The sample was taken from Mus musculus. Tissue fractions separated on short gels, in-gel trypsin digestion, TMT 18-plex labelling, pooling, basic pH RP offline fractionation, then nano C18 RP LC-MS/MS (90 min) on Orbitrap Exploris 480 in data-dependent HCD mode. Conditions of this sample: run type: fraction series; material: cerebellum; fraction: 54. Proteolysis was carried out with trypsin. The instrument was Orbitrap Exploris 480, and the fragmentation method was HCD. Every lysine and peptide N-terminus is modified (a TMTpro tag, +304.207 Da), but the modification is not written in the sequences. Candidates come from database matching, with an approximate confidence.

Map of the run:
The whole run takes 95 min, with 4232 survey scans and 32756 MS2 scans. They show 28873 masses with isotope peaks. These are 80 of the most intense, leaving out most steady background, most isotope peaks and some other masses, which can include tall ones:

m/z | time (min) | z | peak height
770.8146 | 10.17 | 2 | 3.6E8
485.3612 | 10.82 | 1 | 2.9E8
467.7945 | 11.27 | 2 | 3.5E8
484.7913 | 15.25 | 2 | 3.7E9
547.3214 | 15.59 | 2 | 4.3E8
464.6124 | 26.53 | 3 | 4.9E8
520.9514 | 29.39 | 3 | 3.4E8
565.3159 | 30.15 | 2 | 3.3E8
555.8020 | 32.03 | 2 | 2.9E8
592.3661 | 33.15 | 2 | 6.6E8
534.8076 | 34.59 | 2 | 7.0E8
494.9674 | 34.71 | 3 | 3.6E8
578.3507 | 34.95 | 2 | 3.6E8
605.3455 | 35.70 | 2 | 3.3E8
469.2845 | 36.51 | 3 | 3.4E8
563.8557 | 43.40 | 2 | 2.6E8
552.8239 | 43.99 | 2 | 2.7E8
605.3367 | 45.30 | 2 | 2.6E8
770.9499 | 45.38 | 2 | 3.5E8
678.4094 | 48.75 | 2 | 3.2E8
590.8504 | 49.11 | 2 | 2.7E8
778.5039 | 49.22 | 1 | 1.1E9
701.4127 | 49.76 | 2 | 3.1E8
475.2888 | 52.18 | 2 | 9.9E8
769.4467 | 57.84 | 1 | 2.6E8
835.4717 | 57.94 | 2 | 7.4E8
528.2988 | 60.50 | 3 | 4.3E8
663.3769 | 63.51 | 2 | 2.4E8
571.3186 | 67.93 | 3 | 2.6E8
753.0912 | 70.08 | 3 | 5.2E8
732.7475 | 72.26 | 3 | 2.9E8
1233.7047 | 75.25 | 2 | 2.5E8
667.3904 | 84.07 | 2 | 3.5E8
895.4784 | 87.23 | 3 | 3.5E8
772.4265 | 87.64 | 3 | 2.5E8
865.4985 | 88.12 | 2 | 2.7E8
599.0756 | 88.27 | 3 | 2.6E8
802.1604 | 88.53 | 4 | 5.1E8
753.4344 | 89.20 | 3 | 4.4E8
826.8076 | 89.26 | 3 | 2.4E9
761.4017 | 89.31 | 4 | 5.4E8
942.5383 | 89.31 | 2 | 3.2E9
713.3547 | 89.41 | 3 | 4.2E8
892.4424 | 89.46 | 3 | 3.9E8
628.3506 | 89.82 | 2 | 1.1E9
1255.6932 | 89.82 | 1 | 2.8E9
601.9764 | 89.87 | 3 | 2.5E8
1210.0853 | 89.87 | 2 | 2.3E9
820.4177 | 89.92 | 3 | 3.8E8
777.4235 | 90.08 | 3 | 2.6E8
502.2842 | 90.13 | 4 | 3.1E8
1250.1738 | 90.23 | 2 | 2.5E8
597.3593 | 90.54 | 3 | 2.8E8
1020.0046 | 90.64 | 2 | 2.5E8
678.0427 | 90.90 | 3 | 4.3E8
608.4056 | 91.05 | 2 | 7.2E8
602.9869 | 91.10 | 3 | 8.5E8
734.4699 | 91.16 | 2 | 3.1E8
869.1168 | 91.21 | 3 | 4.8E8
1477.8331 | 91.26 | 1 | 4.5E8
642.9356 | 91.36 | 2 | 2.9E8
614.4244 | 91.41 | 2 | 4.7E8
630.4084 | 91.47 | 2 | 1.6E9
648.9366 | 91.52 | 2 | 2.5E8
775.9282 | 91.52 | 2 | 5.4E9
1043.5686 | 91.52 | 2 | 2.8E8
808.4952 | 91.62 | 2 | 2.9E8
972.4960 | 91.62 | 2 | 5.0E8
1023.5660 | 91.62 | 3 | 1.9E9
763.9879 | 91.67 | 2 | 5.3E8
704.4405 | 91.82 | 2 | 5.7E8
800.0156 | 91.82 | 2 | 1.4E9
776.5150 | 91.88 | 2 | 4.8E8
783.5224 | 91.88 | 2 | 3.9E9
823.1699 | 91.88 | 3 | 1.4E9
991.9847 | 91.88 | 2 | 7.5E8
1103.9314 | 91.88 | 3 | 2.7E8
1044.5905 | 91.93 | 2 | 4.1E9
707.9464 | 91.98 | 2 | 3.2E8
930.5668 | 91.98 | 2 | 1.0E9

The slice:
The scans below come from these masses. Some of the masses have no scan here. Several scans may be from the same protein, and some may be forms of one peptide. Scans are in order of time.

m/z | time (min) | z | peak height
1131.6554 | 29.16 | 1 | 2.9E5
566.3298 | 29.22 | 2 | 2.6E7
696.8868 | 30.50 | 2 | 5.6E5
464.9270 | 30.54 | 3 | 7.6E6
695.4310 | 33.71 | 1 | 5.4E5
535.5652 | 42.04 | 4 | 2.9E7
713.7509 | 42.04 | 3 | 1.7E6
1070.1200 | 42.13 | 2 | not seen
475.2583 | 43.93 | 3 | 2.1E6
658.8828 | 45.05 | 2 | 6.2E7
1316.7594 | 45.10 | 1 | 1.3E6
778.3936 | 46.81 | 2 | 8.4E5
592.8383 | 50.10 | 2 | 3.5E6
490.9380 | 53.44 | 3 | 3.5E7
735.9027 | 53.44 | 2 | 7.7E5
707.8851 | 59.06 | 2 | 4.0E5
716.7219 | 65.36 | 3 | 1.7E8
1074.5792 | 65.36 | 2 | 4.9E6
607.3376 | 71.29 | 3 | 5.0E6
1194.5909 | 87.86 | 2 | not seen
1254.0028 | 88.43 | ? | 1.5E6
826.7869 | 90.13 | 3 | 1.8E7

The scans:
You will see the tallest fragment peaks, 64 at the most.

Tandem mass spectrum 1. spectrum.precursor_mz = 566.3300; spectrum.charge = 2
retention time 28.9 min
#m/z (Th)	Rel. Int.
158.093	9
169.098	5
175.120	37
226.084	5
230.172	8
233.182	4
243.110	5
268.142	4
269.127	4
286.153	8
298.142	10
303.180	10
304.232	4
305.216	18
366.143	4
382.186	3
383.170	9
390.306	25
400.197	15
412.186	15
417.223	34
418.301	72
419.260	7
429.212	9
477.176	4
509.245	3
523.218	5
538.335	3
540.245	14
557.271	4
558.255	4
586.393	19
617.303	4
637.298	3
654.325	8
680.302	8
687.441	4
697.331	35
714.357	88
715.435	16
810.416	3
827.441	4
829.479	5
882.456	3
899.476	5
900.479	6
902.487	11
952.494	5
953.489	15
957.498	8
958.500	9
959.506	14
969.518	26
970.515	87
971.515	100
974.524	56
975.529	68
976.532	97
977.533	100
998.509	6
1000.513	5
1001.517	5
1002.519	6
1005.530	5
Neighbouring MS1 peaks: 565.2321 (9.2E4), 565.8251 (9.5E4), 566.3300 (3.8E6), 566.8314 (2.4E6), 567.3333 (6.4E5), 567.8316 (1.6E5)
Peptide: LPAENQR, confident, 99%
Protein: Voltage-dependent P/Q-type calcium channel subunit alpha-1A (Cacna1a, P97445)
Identified fragments: y1-NH3+ = 158.093, y1+ = 175.120, y2-NH3+ = 286.153, PAE internal = 298.142, y2+ = 303.180, intact tag = 305.216, a1+ = 390.306, y3-NH3+ = 400.197, PAEN internal = 412.186, y3+ = 417.223, b1+ = 418.301, PAENQ internal = 540.245, b3+ = 586.393, y5+ = 617.303, a4+ = 687.441, y6-NH3+ = 697.331, y6+ = 714.357, b4+ = 715.435, b5+ = 829.479

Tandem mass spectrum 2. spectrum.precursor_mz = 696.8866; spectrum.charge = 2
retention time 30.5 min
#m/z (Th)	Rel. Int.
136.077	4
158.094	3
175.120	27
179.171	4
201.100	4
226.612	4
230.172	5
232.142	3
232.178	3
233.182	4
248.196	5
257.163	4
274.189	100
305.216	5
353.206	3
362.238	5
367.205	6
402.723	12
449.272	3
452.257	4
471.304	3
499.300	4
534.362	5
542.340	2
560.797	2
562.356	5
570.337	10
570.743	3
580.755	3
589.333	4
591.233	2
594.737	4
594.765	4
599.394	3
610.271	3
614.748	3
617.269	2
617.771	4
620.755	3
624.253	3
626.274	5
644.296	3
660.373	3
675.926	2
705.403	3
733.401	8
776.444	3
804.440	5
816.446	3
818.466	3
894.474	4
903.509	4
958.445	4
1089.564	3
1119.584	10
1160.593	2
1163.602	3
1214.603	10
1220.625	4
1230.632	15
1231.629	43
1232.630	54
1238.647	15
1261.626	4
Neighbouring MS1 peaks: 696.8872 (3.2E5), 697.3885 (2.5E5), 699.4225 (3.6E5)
Peptide: GHAYAVTDVR, confident, 99%
Protein: Calpain-5 (Capn5, O08688)
Identified fragments: immonium Y = 136.077, y1-NH3+ = 158.094, y1+ = 175.120, y2-NH3+ = 257.163, y2+ = 274.189, intact tag = 305.216, b1+ = 362.238, b5++ = 402.723, b6++ = 452.257, a2+ = 471.304, b2+ = 499.300, a3+ = 542.340, b3+ = 570.337, y5+ = 589.333, y6+ = 660.373, a4+ = 705.403, b4+ = 733.401, a5+ = 776.444, b5+ = 804.440, y8+ = 894.474, b6+ = 903.509, b8+ = 1119.584

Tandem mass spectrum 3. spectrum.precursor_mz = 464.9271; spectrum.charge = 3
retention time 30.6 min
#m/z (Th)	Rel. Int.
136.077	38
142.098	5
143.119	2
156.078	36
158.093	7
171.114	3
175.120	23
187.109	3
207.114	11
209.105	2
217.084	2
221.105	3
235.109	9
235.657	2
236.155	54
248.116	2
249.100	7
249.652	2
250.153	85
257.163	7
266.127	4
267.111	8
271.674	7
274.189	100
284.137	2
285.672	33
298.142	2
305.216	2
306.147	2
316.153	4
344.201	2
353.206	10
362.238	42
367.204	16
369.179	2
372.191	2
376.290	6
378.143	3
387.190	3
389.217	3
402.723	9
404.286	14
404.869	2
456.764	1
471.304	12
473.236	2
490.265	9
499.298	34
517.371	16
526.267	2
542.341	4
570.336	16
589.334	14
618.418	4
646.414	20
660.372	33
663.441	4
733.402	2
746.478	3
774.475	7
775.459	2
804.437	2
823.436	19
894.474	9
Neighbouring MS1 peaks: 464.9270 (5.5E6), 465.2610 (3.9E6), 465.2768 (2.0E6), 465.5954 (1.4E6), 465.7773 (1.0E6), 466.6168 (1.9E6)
The same neutral mass as scan 2, at another charge and at about the same time. Recurring here: that scan's b4+, b5+, b5++, y1+, y2+, y5+, y6+ and y8+.
Peptide: GHAYAVTDVR, confident, 99%
Protein: Calpain-5 (Capn5, O08688)
Identified fragments: immonium Y = 136.077, AV-CO internal = 143.119, y1-NH3+ = 158.093, AV internal = 171.114, y1+ = 175.120, AY-CO internal = 207.114, HA internal = 209.105, TD internal = 217.084, AY internal = 235.109, b2++ = 250.153, y2-NH3+ = 257.163, y2+ = 274.189, b3++ = 285.672, VTD-H2O internal = 298.142, intact tag = 305.216, AYA internal = 306.147, VTD internal = 316.153, b1+ = 362.238, b4++ = 367.204, y3-NH3+ = 372.191, AVTD internal = 387.190, y3+ = 389.217, b5++ = 402.723, a2+ = 471.304, y4-NH3+ = 473.236, y4+ = 490.265, b2+ = 499.298, a3+ = 542.341, b3+ = 570.336, y5+ = 589.334, y6+ = 660.372, b4+ = 733.402, b5+ = 804.437, y7+ = 823.436, y8+ = 894.474

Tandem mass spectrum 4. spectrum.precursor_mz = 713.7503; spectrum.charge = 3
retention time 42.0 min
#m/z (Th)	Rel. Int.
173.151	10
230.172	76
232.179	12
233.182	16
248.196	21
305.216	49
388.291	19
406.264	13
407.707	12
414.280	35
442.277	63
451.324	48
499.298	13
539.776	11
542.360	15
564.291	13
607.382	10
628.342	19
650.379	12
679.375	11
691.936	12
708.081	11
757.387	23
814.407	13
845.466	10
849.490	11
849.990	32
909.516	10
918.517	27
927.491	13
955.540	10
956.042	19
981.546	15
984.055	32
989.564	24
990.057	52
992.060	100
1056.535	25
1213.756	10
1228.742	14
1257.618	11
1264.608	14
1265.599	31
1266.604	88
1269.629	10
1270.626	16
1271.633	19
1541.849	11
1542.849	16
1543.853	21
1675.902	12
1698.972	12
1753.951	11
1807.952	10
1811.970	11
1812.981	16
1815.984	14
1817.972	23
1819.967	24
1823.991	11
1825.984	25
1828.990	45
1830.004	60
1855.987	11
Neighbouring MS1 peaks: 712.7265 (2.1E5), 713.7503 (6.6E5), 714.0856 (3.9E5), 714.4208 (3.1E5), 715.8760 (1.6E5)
Peptide: HGEEGIEAEKK, confident, 99%
Protein: Damage-control phosphatase ARMT1 (Armt1, A6H630)
Identified fragments: intact tag = 305.216, b5++ = 407.707, a1+ = 414.280, b1+ = 442.277, y1+ = 451.324, b2+ = 499.298, y4++ = 542.360, b8++ = 564.291, b3+ = 628.342, y7++ = 691.936, prec-NH3+++ = 708.081, b4+ = 757.387, b5+ = 814.407, y10++ = 849.490, b6+ = 927.491, b7+ = 1056.535

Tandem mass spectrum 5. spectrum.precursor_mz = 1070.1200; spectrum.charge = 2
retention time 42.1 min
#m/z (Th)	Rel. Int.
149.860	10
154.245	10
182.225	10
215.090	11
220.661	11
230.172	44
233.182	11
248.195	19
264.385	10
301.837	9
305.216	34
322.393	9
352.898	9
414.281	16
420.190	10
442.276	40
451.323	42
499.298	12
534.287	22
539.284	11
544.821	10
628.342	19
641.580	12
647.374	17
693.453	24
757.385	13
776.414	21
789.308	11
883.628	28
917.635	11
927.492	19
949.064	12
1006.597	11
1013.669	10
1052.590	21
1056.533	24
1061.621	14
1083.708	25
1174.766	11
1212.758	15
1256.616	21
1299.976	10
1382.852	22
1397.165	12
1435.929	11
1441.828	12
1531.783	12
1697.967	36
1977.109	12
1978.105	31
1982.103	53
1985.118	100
The same neutral mass as scan 4, at another charge and at about the same time. Recurring here: that scan's b1+, b2+, b3+, b4+, b6+, b7+ and y1+.
Peptide: HGEEGIEAEKK, confident, 99%
Protein: Damage-control phosphatase ARMT1 (Armt1, A6H630)
Identified fragments: intact tag = 305.216, a1+ = 414.281, b1+ = 442.276, y1+ = 451.323, b2+ = 499.298, b3+ = 628.342, b4+ = 757.385, y2+ = 883.628, b6+ = 927.492, b7+ = 1056.533, y4+ = 1083.708, y5+ = 1212.758, b9+ = 1256.616, y7+ = 1382.852, y10+ = 1697.967

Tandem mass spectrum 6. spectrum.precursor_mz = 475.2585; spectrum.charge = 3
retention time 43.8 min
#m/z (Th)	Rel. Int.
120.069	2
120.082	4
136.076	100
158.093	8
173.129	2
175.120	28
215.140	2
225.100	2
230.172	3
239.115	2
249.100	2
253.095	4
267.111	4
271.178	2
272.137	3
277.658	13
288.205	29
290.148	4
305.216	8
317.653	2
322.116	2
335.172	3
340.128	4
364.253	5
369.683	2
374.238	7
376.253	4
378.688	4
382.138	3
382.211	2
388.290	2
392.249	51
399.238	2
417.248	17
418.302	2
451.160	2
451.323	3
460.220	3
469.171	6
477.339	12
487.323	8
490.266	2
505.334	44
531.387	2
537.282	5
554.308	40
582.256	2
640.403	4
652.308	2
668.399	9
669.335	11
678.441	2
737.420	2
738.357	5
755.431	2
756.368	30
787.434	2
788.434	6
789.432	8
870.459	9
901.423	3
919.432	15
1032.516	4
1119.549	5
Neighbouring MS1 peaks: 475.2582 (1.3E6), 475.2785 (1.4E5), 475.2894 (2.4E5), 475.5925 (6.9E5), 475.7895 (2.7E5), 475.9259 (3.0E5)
Peptide: SLYSDHELR, confident, 99%
Protein: Large ribosomal subunit protein mL46 (Mrpl46, Q9EQI8)
Identified fragments: immonium Y = 136.076, y1-NH3+ = 158.093, y1+ = 175.120, DH-CO internal = 225.100, HE-CO internal = 239.115, HE-H2O internal = 249.100, DH internal = 253.095, HE internal = 267.111, y2-NH3+ = 271.178, y4++ = 277.658, y2+ = 288.205, intact tag = 305.216, SDH-H2O internal = 322.116, y5++ = 335.172, SDH internal = 340.128, a1+ = 364.253, y6-H2O++ = 369.683, y6++ = 378.688, DHE internal = 382.138, b1+ = 392.249, y3-H2O+ = 399.238, y3+ = 417.248, y7++ = 460.220, SDHE internal = 469.171, a2+ = 477.339, b2-H2O+ = 487.323, b2+ = 505.334, y4-NH3+ = 537.282, y4+ = 554.308, a3+ = 640.403, y5-NH3+ = 652.308, b3+ = 668.399, y5+ = 669.335, b4-H2O+ = 737.420, y6-H2O+ = 738.357, b4+ = 755.431, y6+ = 756.368, b5+ = 870.459, y7-H2O+ = 901.423, y7+ = 919.432, y8+ = 1032.516

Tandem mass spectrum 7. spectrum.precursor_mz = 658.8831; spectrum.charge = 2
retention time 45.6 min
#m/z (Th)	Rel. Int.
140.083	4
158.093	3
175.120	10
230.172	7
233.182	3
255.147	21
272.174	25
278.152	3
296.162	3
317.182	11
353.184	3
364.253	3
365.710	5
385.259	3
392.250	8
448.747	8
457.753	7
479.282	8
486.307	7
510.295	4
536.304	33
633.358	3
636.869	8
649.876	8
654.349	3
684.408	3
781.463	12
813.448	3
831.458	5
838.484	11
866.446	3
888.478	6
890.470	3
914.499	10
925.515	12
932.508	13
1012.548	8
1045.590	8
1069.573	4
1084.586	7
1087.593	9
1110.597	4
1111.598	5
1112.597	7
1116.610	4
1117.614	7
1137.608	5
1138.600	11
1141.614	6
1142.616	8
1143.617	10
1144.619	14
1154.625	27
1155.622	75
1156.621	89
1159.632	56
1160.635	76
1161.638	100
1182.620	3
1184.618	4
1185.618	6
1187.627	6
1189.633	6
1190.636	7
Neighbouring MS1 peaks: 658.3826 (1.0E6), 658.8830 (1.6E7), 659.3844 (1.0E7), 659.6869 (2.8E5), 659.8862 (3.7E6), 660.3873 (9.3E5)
Peptide: SSGPPTTIPR, confident, 99%
Protein: 2-oxoglutarate dehydrogenase-like, mitochondrial (Ogdhl, E9Q7L0)
Identified fragments: y1-NH3+ = 158.093, y1+ = 175.120, y2-NH3+ = 255.147, y2+ = 272.174, PPT-H2O internal = 278.152, PPT internal = 296.162, GPPT internal = 353.184, a1+ = 364.253, y3+ = 385.259, b1+ = 392.250, b2+ = 479.282, y4+ = 486.307, PPTTI internal = 510.295, b3+ = 536.304, b4+ = 633.358, prec-H2O++ = 649.876, y6+ = 684.408, y7+ = 781.463, b6-H2O+ = 813.448, b6+ = 831.458, y8+ = 838.484, b7-H2O+ = 914.499, y9+ = 925.515, b7+ = 932.508, b8+ = 1045.590

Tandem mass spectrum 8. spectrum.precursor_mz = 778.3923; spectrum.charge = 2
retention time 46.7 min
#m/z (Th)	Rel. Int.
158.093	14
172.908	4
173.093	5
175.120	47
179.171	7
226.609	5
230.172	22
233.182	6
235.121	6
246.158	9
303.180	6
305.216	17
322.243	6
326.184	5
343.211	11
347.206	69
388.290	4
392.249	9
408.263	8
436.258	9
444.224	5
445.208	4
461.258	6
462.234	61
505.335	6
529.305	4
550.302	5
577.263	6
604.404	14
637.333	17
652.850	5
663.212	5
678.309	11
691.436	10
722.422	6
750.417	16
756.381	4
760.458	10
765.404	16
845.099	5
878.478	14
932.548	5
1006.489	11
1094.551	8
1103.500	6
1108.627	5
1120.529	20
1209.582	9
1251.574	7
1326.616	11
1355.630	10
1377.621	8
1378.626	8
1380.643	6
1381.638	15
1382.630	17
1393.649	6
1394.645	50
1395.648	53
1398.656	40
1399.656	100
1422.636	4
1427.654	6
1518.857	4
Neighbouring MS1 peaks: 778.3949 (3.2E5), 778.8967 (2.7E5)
Peptide: MNSLQTDDTAR, confident, 99%
Protein: Ig heavy chain V region MOPC 141 (P01819)
Identified fragments: y1-NH3+ = 158.093, y1+ = 175.120, y2+ = 246.158, intact tag = 305.216, y3+ = 347.206, a1+ = 408.263, b1+ = 436.258, y4-H2O+ = 444.224, y4-NH3+ = 445.208, y4+ = 462.234, b2+ = 550.302, y5+ = 577.263, b3+ = 637.333, y6+ = 678.309, a4+ = 722.422, b4+ = 750.417, b5+ = 878.478, y9+ = 1006.489, b7+ = 1094.551, y10-NH3+ = 1103.500, y10+ = 1120.529, b8+ = 1209.582

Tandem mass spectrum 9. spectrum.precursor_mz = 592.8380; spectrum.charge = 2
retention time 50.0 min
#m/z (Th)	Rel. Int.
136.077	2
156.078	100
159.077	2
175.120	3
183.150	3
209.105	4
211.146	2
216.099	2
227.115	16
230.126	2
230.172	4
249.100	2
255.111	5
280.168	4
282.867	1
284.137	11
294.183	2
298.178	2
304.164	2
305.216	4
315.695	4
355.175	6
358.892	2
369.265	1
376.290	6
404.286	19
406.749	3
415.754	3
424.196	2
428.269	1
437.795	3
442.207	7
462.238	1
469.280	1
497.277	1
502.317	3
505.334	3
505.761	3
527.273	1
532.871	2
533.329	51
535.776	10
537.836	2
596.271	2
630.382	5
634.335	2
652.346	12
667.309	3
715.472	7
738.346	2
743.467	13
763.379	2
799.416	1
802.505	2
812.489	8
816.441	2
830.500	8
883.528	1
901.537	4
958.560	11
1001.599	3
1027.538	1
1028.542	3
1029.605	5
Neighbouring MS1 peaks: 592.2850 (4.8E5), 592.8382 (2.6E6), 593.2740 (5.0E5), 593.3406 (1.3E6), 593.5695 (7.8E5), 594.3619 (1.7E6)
Peptide: VEPLSAGAH, confident, 99%
Protein: Leukotriene-B4 omega-hydroxylase 3 (Cyp4f14, Q9EP75)
Identified fragments: y1+ = 156.078, SA internal = 159.077, PL-CO internal = 183.150, y2-H2O+ = 209.105, PL internal = 211.146, SAG internal = 216.099, y2+ = 227.115, PLS-H2O internal = 280.168, y3+ = 284.137, PLS internal = 298.178, intact tag = 305.216, y4+ = 355.175, a1+ = 376.290, b1+ = 404.286, y5-H2O+ = 424.196, y5+ = 442.207, PLSAGA internal = 497.277, a2+ = 505.334, b2+ = 533.329, b3+ = 630.382, y7-H2O+ = 634.335, y7+ = 652.346, a4+ = 715.472, b4+ = 743.467, y8-H2O+ = 763.379, a5+ = 802.505, b5-H2O+ = 812.489, b5+ = 830.500, b6-H2O+ = 883.528, b6+ = 901.537, b7+ = 958.560, a8+ = 1001.599, b8+ = 1029.605

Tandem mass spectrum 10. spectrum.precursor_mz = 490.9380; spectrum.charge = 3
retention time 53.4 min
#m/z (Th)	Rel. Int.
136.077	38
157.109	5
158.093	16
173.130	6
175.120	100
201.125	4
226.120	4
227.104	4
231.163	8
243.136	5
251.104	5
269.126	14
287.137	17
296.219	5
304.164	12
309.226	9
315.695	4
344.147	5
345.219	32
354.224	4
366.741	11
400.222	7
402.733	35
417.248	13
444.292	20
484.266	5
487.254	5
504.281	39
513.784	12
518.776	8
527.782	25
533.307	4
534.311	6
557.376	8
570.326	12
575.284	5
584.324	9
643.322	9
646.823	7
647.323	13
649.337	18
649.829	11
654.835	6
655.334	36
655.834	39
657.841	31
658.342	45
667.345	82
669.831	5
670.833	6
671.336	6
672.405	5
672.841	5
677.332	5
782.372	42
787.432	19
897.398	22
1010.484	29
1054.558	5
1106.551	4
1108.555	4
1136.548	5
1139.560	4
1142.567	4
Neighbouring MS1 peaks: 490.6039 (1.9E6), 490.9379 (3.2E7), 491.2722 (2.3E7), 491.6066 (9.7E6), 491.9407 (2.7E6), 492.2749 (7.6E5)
Peptide: RLDDYSLER, confident, 99%
Protein: Voltage-dependent P/Q-type calcium channel subunit alpha-1A (Cacna1a, P97445)
Identified fragments: immonium Y = 136.077, y1-H2O+ = 157.109, y1-NH3+ = 158.093, SL-CO internal = 173.130, y1+ = 175.120, SL internal = 201.125, b1++ = 231.163, LE internal = 243.136, YS internal = 251.104, y2-NH3+ = 287.137, y2+ = 304.164, LDD internal = 344.147, b3++ = 345.219, y3-NH3+ = 400.222, b4++ = 402.733, y3+ = 417.248, b5++ = 484.266, y4-NH3+ = 487.254, y4+ = 504.281, b6-H2O++ = 518.776, b6++ = 527.782, b2-NH3+ = 557.376, b7++ = 584.324, y5-H2O+ = 649.337, y5+ = 667.345, b3-NH3+ = 672.405, y6+ = 782.372, b4-NH3+ = 787.432, y7+ = 897.398, y8+ = 1010.484, b6+ = 1054.558

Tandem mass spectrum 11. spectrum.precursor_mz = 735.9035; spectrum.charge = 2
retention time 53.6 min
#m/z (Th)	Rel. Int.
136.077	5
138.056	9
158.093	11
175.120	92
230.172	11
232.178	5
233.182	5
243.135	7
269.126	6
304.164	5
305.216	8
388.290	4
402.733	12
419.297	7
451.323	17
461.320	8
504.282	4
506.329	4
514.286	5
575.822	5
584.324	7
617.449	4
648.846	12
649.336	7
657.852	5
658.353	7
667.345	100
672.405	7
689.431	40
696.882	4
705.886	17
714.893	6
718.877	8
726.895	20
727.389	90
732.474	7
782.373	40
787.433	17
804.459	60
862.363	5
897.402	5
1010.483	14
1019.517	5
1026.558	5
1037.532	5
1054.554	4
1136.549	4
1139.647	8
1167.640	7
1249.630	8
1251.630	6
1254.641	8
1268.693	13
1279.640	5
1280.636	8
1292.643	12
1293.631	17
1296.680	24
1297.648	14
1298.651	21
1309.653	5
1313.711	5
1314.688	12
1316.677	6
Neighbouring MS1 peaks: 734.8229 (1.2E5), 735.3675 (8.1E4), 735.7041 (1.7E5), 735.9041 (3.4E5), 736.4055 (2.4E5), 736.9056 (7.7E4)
The same neutral mass as scan 10, in a different charge state and at about the same time. Shared peaks include that scan's b7++, y1+, y2+, y4+, y5+, y6+, y7+ and y8+.
Peptide: RLDDYSLER, confident, 99%
Protein: Voltage-dependent P/Q-type calcium channel subunit alpha-1A (Cacna1a, P97445)
Identified fragments: immonium Y = 136.077, y1-NH3+ = 158.093, y1+ = 175.120, LE internal = 243.135, y2+ = 304.164, intact tag = 305.216, b4++ = 402.733, b1+ = 461.320, y4+ = 504.282, b7++ = 584.324, b8++ = 648.846, y5-H2O+ = 649.336, y5+ = 667.345, b3-NH3+ = 672.405, b3+ = 689.431, prec-H2O++ = 726.895, prec-NH3++ = 727.389, y6+ = 782.373, b4-NH3+ = 787.433, b4+ = 804.459, y7+ = 897.402, y8+ = 1010.483, a6+ = 1026.558, b6-NH3+ = 1037.532, b6+ = 1054.554, a7+ = 1139.647, b7+ = 1167.640, a8+ = 1268.693, b8+ = 1296.680

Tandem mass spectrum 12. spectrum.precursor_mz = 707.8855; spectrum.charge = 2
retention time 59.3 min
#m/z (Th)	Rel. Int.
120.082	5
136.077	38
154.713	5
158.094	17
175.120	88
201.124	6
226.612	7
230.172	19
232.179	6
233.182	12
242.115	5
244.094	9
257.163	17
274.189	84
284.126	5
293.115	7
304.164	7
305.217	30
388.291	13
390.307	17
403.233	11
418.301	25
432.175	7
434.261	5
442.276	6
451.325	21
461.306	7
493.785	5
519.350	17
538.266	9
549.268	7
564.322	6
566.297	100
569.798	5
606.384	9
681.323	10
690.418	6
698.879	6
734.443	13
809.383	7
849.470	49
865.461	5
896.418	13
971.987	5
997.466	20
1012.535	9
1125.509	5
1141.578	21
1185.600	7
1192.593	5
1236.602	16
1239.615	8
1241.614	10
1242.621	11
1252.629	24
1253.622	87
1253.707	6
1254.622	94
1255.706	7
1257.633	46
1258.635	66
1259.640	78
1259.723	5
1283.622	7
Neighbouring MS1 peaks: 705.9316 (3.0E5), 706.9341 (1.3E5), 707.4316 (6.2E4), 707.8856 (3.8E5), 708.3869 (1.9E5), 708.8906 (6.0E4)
Peptide: LTSQDYEVR, confident, 99%
Protein: Chromodomain-helicase-DNA-binding protein 8 (Chd8, Q09XV5)
Identified fragments: immonium Y = 136.077, y1-NH3+ = 158.094, y1+ = 175.120, QD internal = 244.094, y2-NH3+ = 257.163, y2+ = 274.189, YE internal = 293.115, intact tag = 305.217, a1+ = 390.307, y3+ = 403.233, b1+ = 418.301, TSQD internal = 432.175, b2+ = 519.350, y4-NH3+ = 549.268, y4+ = 566.297, b3+ = 606.384, y5+ = 681.323, prec-H2O++ = 698.879, b4+ = 734.443, y6+ = 809.383, b5+ = 849.470, y7+ = 896.418, y8+ = 997.466, b6+ = 1012.535, b7+ = 1141.578

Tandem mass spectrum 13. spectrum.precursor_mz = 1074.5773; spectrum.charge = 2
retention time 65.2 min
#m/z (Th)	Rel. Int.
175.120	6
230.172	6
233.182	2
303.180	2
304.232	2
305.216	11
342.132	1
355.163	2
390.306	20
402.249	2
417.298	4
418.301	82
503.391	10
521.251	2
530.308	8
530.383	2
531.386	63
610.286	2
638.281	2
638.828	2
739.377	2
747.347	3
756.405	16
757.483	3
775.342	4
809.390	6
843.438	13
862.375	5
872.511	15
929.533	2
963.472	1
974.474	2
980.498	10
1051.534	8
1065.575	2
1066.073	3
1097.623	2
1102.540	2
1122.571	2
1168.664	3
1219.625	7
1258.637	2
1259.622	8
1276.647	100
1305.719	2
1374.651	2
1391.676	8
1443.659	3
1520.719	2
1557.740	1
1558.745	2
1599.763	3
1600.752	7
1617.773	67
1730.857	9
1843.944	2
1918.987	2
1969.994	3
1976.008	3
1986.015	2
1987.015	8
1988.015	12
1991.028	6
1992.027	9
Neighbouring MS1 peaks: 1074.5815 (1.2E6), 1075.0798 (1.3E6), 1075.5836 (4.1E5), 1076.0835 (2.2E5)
Peptide: LIPEDGPAAHSPEQVQR, confident, 99%
Protein: 2-oxoglutarate dehydrogenase-like, mitochondrial (Ogdhl, E9Q7L0)
Identified fragments: y1+ = 175.120, y2+ = 303.180, intact tag = 305.216, PED internal = 342.132, PEQ internal = 355.163, a1+ = 390.306, y3+ = 402.249, b1+ = 418.301, a2+ = 503.391, y4+ = 530.308, b2+ = 531.386, y12++ = 638.828, y6-NH3+ = 739.377, y6+ = 756.405, b4+ = 757.483, y15++ = 809.390, y7+ = 843.438, b5+ = 872.511, b6+ = 929.533, y8-NH3+ = 963.472, y8+ = 980.498, y9+ = 1051.534, prec-H2O++ = 1065.575, prec-NH3++ = 1066.073, b8+ = 1097.623, y10+ = 1122.571, b9+ = 1168.664, y11+ = 1219.625, y12-H2O+ = 1258.637, y12-NH3+ = 1259.622, y12+ = 1276.647, b10+ = 1305.719, y13-NH3+ = 1374.651, y13+ = 1391.676, y14+ = 1520.719, y15-H2O+ = 1599.763, y15-NH3+ = 1600.752, y15+ = 1617.773, y16+ = 1730.857

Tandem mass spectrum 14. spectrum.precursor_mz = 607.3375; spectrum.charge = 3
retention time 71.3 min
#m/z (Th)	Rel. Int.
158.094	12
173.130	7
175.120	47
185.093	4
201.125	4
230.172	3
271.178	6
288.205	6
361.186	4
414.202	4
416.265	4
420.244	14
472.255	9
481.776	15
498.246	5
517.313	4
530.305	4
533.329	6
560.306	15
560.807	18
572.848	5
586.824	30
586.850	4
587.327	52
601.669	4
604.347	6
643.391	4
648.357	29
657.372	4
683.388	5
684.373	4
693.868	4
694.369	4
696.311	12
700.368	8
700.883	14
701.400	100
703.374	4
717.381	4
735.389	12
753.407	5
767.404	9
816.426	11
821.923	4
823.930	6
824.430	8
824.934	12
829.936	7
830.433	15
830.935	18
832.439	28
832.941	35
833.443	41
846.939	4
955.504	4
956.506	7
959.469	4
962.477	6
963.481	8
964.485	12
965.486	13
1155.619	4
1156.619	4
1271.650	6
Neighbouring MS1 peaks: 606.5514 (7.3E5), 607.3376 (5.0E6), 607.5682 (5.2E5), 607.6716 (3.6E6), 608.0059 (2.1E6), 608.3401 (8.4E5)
Peptide: DIDSLRDPSTQLR, confident, 99%
Protein: Cation-independent mannose-6-phosphate receptor (Igf2r, Q07113)
Identified fragments: y1-NH3+ = 158.094, SL-CO internal = 173.130, y1+ = 175.120, PS internal = 185.093, SL internal = 201.125, y2-NH3+ = 271.178, y2+ = 288.205, PSTQ internal = 414.202, y3+ = 416.265, b1+ = 420.244, DSLR internal = 472.255, y4+ = 517.313, b2+ = 533.329, b7++ = 560.306, b7++ 13C = 560.807, y10++ = 586.824, y5+ = 604.347, b3+ = 648.357, y6-H2O+ = 683.388, y6-NH3+ = 684.373, b10-H2O++ = 693.868, b10-H2O++ 13C = 694.369, y12++ = 700.883, y6+ = 701.400, b4-H2O+ = 717.381, b4+ = 735.389, y7+ = 816.426, y8-NH3+ = 955.504, y10-NH3+ = 1155.619, y10-NH3+ 13C = 1156.619

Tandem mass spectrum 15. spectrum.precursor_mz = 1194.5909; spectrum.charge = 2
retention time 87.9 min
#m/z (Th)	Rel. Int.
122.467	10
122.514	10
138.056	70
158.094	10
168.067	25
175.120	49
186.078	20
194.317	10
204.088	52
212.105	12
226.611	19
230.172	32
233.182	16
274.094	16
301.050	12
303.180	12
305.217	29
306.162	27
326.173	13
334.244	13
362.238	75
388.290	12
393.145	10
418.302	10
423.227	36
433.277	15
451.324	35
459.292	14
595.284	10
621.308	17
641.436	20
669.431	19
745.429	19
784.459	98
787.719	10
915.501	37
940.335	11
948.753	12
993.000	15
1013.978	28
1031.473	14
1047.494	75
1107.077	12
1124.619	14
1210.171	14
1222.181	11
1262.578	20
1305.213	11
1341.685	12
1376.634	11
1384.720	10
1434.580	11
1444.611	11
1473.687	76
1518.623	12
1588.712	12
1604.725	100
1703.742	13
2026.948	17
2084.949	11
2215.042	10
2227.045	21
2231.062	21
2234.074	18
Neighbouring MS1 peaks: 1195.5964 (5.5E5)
Peptide: GPPIDMPNSQPNSQSVEMR, confident, 99%
Protein: Voltage-dependent P/Q-type calcium channel subunit alpha-1A (Cacna1a, P97445)
Identified fragments: y1-NH3+ = 158.094, y1+ = 175.120, PN internal = 212.105, intact tag = 305.217, y2+ = 306.162, PID internal = 326.173, a1+ = 334.244, b1+ = 362.238, PPID internal = 423.227, b2+ = 459.292, y5+ = 621.308, a4+ = 641.436, b4+ = 669.431, b5+ = 784.459, b6+ = 915.501, y18++ = 1013.978, y9+ = 1047.494, y11+ = 1262.578, b10+ = 1341.685, y12+ = 1376.634, y13+ = 1473.687, y14+ = 1604.725, y18+ = 2026.948

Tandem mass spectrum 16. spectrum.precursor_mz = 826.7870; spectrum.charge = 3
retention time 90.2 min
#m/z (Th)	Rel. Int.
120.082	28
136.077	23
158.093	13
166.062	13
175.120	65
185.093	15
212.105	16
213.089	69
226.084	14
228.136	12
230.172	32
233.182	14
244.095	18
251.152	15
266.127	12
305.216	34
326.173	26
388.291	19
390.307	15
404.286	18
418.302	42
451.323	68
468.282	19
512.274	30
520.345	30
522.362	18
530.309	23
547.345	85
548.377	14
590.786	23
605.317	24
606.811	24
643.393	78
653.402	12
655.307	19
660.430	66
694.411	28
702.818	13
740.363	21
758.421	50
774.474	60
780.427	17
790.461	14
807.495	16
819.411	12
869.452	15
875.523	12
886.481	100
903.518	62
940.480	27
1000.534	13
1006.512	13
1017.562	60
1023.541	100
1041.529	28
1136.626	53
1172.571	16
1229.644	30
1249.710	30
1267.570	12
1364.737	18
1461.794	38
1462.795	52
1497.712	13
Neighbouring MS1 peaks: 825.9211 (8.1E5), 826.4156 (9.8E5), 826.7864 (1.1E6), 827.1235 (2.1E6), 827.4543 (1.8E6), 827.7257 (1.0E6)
Peptide: LELNENPDILHQDIQQVR, confident, 99%
Protein: Clavesin-1 (Clvs1, Q9D4C9)
Identified fragments: y1-NH3+ = 158.093, y1+ = 175.120, PD-CO internal = 185.093, NP internal = 212.105, PD internal = 213.089, NE-H2O internal = 226.084, LN internal = 228.136, NE internal = 244.095, LH internal = 251.152, HQ internal = 266.127, intact tag = 305.216, PDI internal = 326.173, a1+ = 390.307, b1+ = 418.302, y8++ = 512.274, y4+ = 530.309, b2+ = 547.345, y5+ = 643.393, b3+ = 660.430, y6+ = 758.421, b4+ = 774.474, y7-NH3+ = 869.452, a5+ = 875.523, y7+ = 886.481, b5+ = 903.518, b6-NH3+ = 1000.534, y8-NH3+ = 1006.512, b6+ = 1017.562, y8+ = 1023.541, y9+ = 1136.626, b8+ = 1229.644, y10+ = 1249.710, y11+ = 1364.737, y12+ = 1461.794, y12+ 13C = 1462.795

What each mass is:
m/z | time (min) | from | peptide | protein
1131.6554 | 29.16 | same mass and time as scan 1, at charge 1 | LPAENQR | Cacna1a
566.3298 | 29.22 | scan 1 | LPAENQR | Cacna1a
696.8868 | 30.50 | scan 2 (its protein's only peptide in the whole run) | GHAYAVTDVR | Capn5 (rests on one peptide)
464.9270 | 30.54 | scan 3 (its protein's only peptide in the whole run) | GHAYAVTDVR | Capn5 (rests on one peptide)
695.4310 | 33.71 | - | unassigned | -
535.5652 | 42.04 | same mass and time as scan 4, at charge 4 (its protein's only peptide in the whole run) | HGEEGIEAEKK | Armt1 (rests on one peptide)
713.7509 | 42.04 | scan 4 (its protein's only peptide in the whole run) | HGEEGIEAEKK | Armt1 (rests on one peptide)
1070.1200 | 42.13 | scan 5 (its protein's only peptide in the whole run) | HGEEGIEAEKK | Armt1 (rests on one peptide)
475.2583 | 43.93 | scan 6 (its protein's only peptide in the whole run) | SLYSDHELR | Mrpl46 (rests on one peptide)
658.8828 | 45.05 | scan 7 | SSGPPTTIPR | Ogdhl
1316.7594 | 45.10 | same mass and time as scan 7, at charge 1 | SSGPPTTIPR | Ogdhl
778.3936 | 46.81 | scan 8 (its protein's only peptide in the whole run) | MNSLQTDDTAR | Ig heavy chain V region MOPC 141 (P01819) (rests on one peptide)
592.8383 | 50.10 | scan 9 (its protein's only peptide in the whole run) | VEPLSAGAH | Cyp4f14 (rests on one peptide)
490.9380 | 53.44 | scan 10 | RLDDYSLER | Cacna1a
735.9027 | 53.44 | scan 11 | RLDDYSLER | Cacna1a
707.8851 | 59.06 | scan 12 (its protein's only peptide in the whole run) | LTSQDYEVR | Chd8 (rests on one peptide)
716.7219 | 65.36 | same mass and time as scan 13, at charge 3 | LIPEDGPAAHSPEQVQR | Ogdhl
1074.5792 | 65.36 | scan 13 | LIPEDGPAAHSPEQVQR | Ogdhl
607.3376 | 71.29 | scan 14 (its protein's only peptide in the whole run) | DIDSLRDPSTQLR | Igf2r (rests on one peptide)
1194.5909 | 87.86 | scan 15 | GPPIDMPNSQPNSQSVEMR | Cacna1a
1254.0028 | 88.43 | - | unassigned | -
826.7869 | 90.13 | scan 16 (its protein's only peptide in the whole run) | LELNENPDILHQDIQQVR | Clvs1 (rests on one peptide)

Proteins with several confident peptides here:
- Scans 1, 10, 11 and 15: 3 peptides of Voltage-dependent P/Q-type calcium channel subunit alpha-1A (Cacna1a, P97445). These scans cover residues 2002-2020, 2048-2054 and 2086-2094 of its 2368 residues.
- Scans 7 and 13: 2 peptides of 2-oxoglutarate dehydrogenase-like, mitochondrial (Ogdhl, E9Q7L0). These scans cover residues 33-42 and 889-905 of its 1029 residues.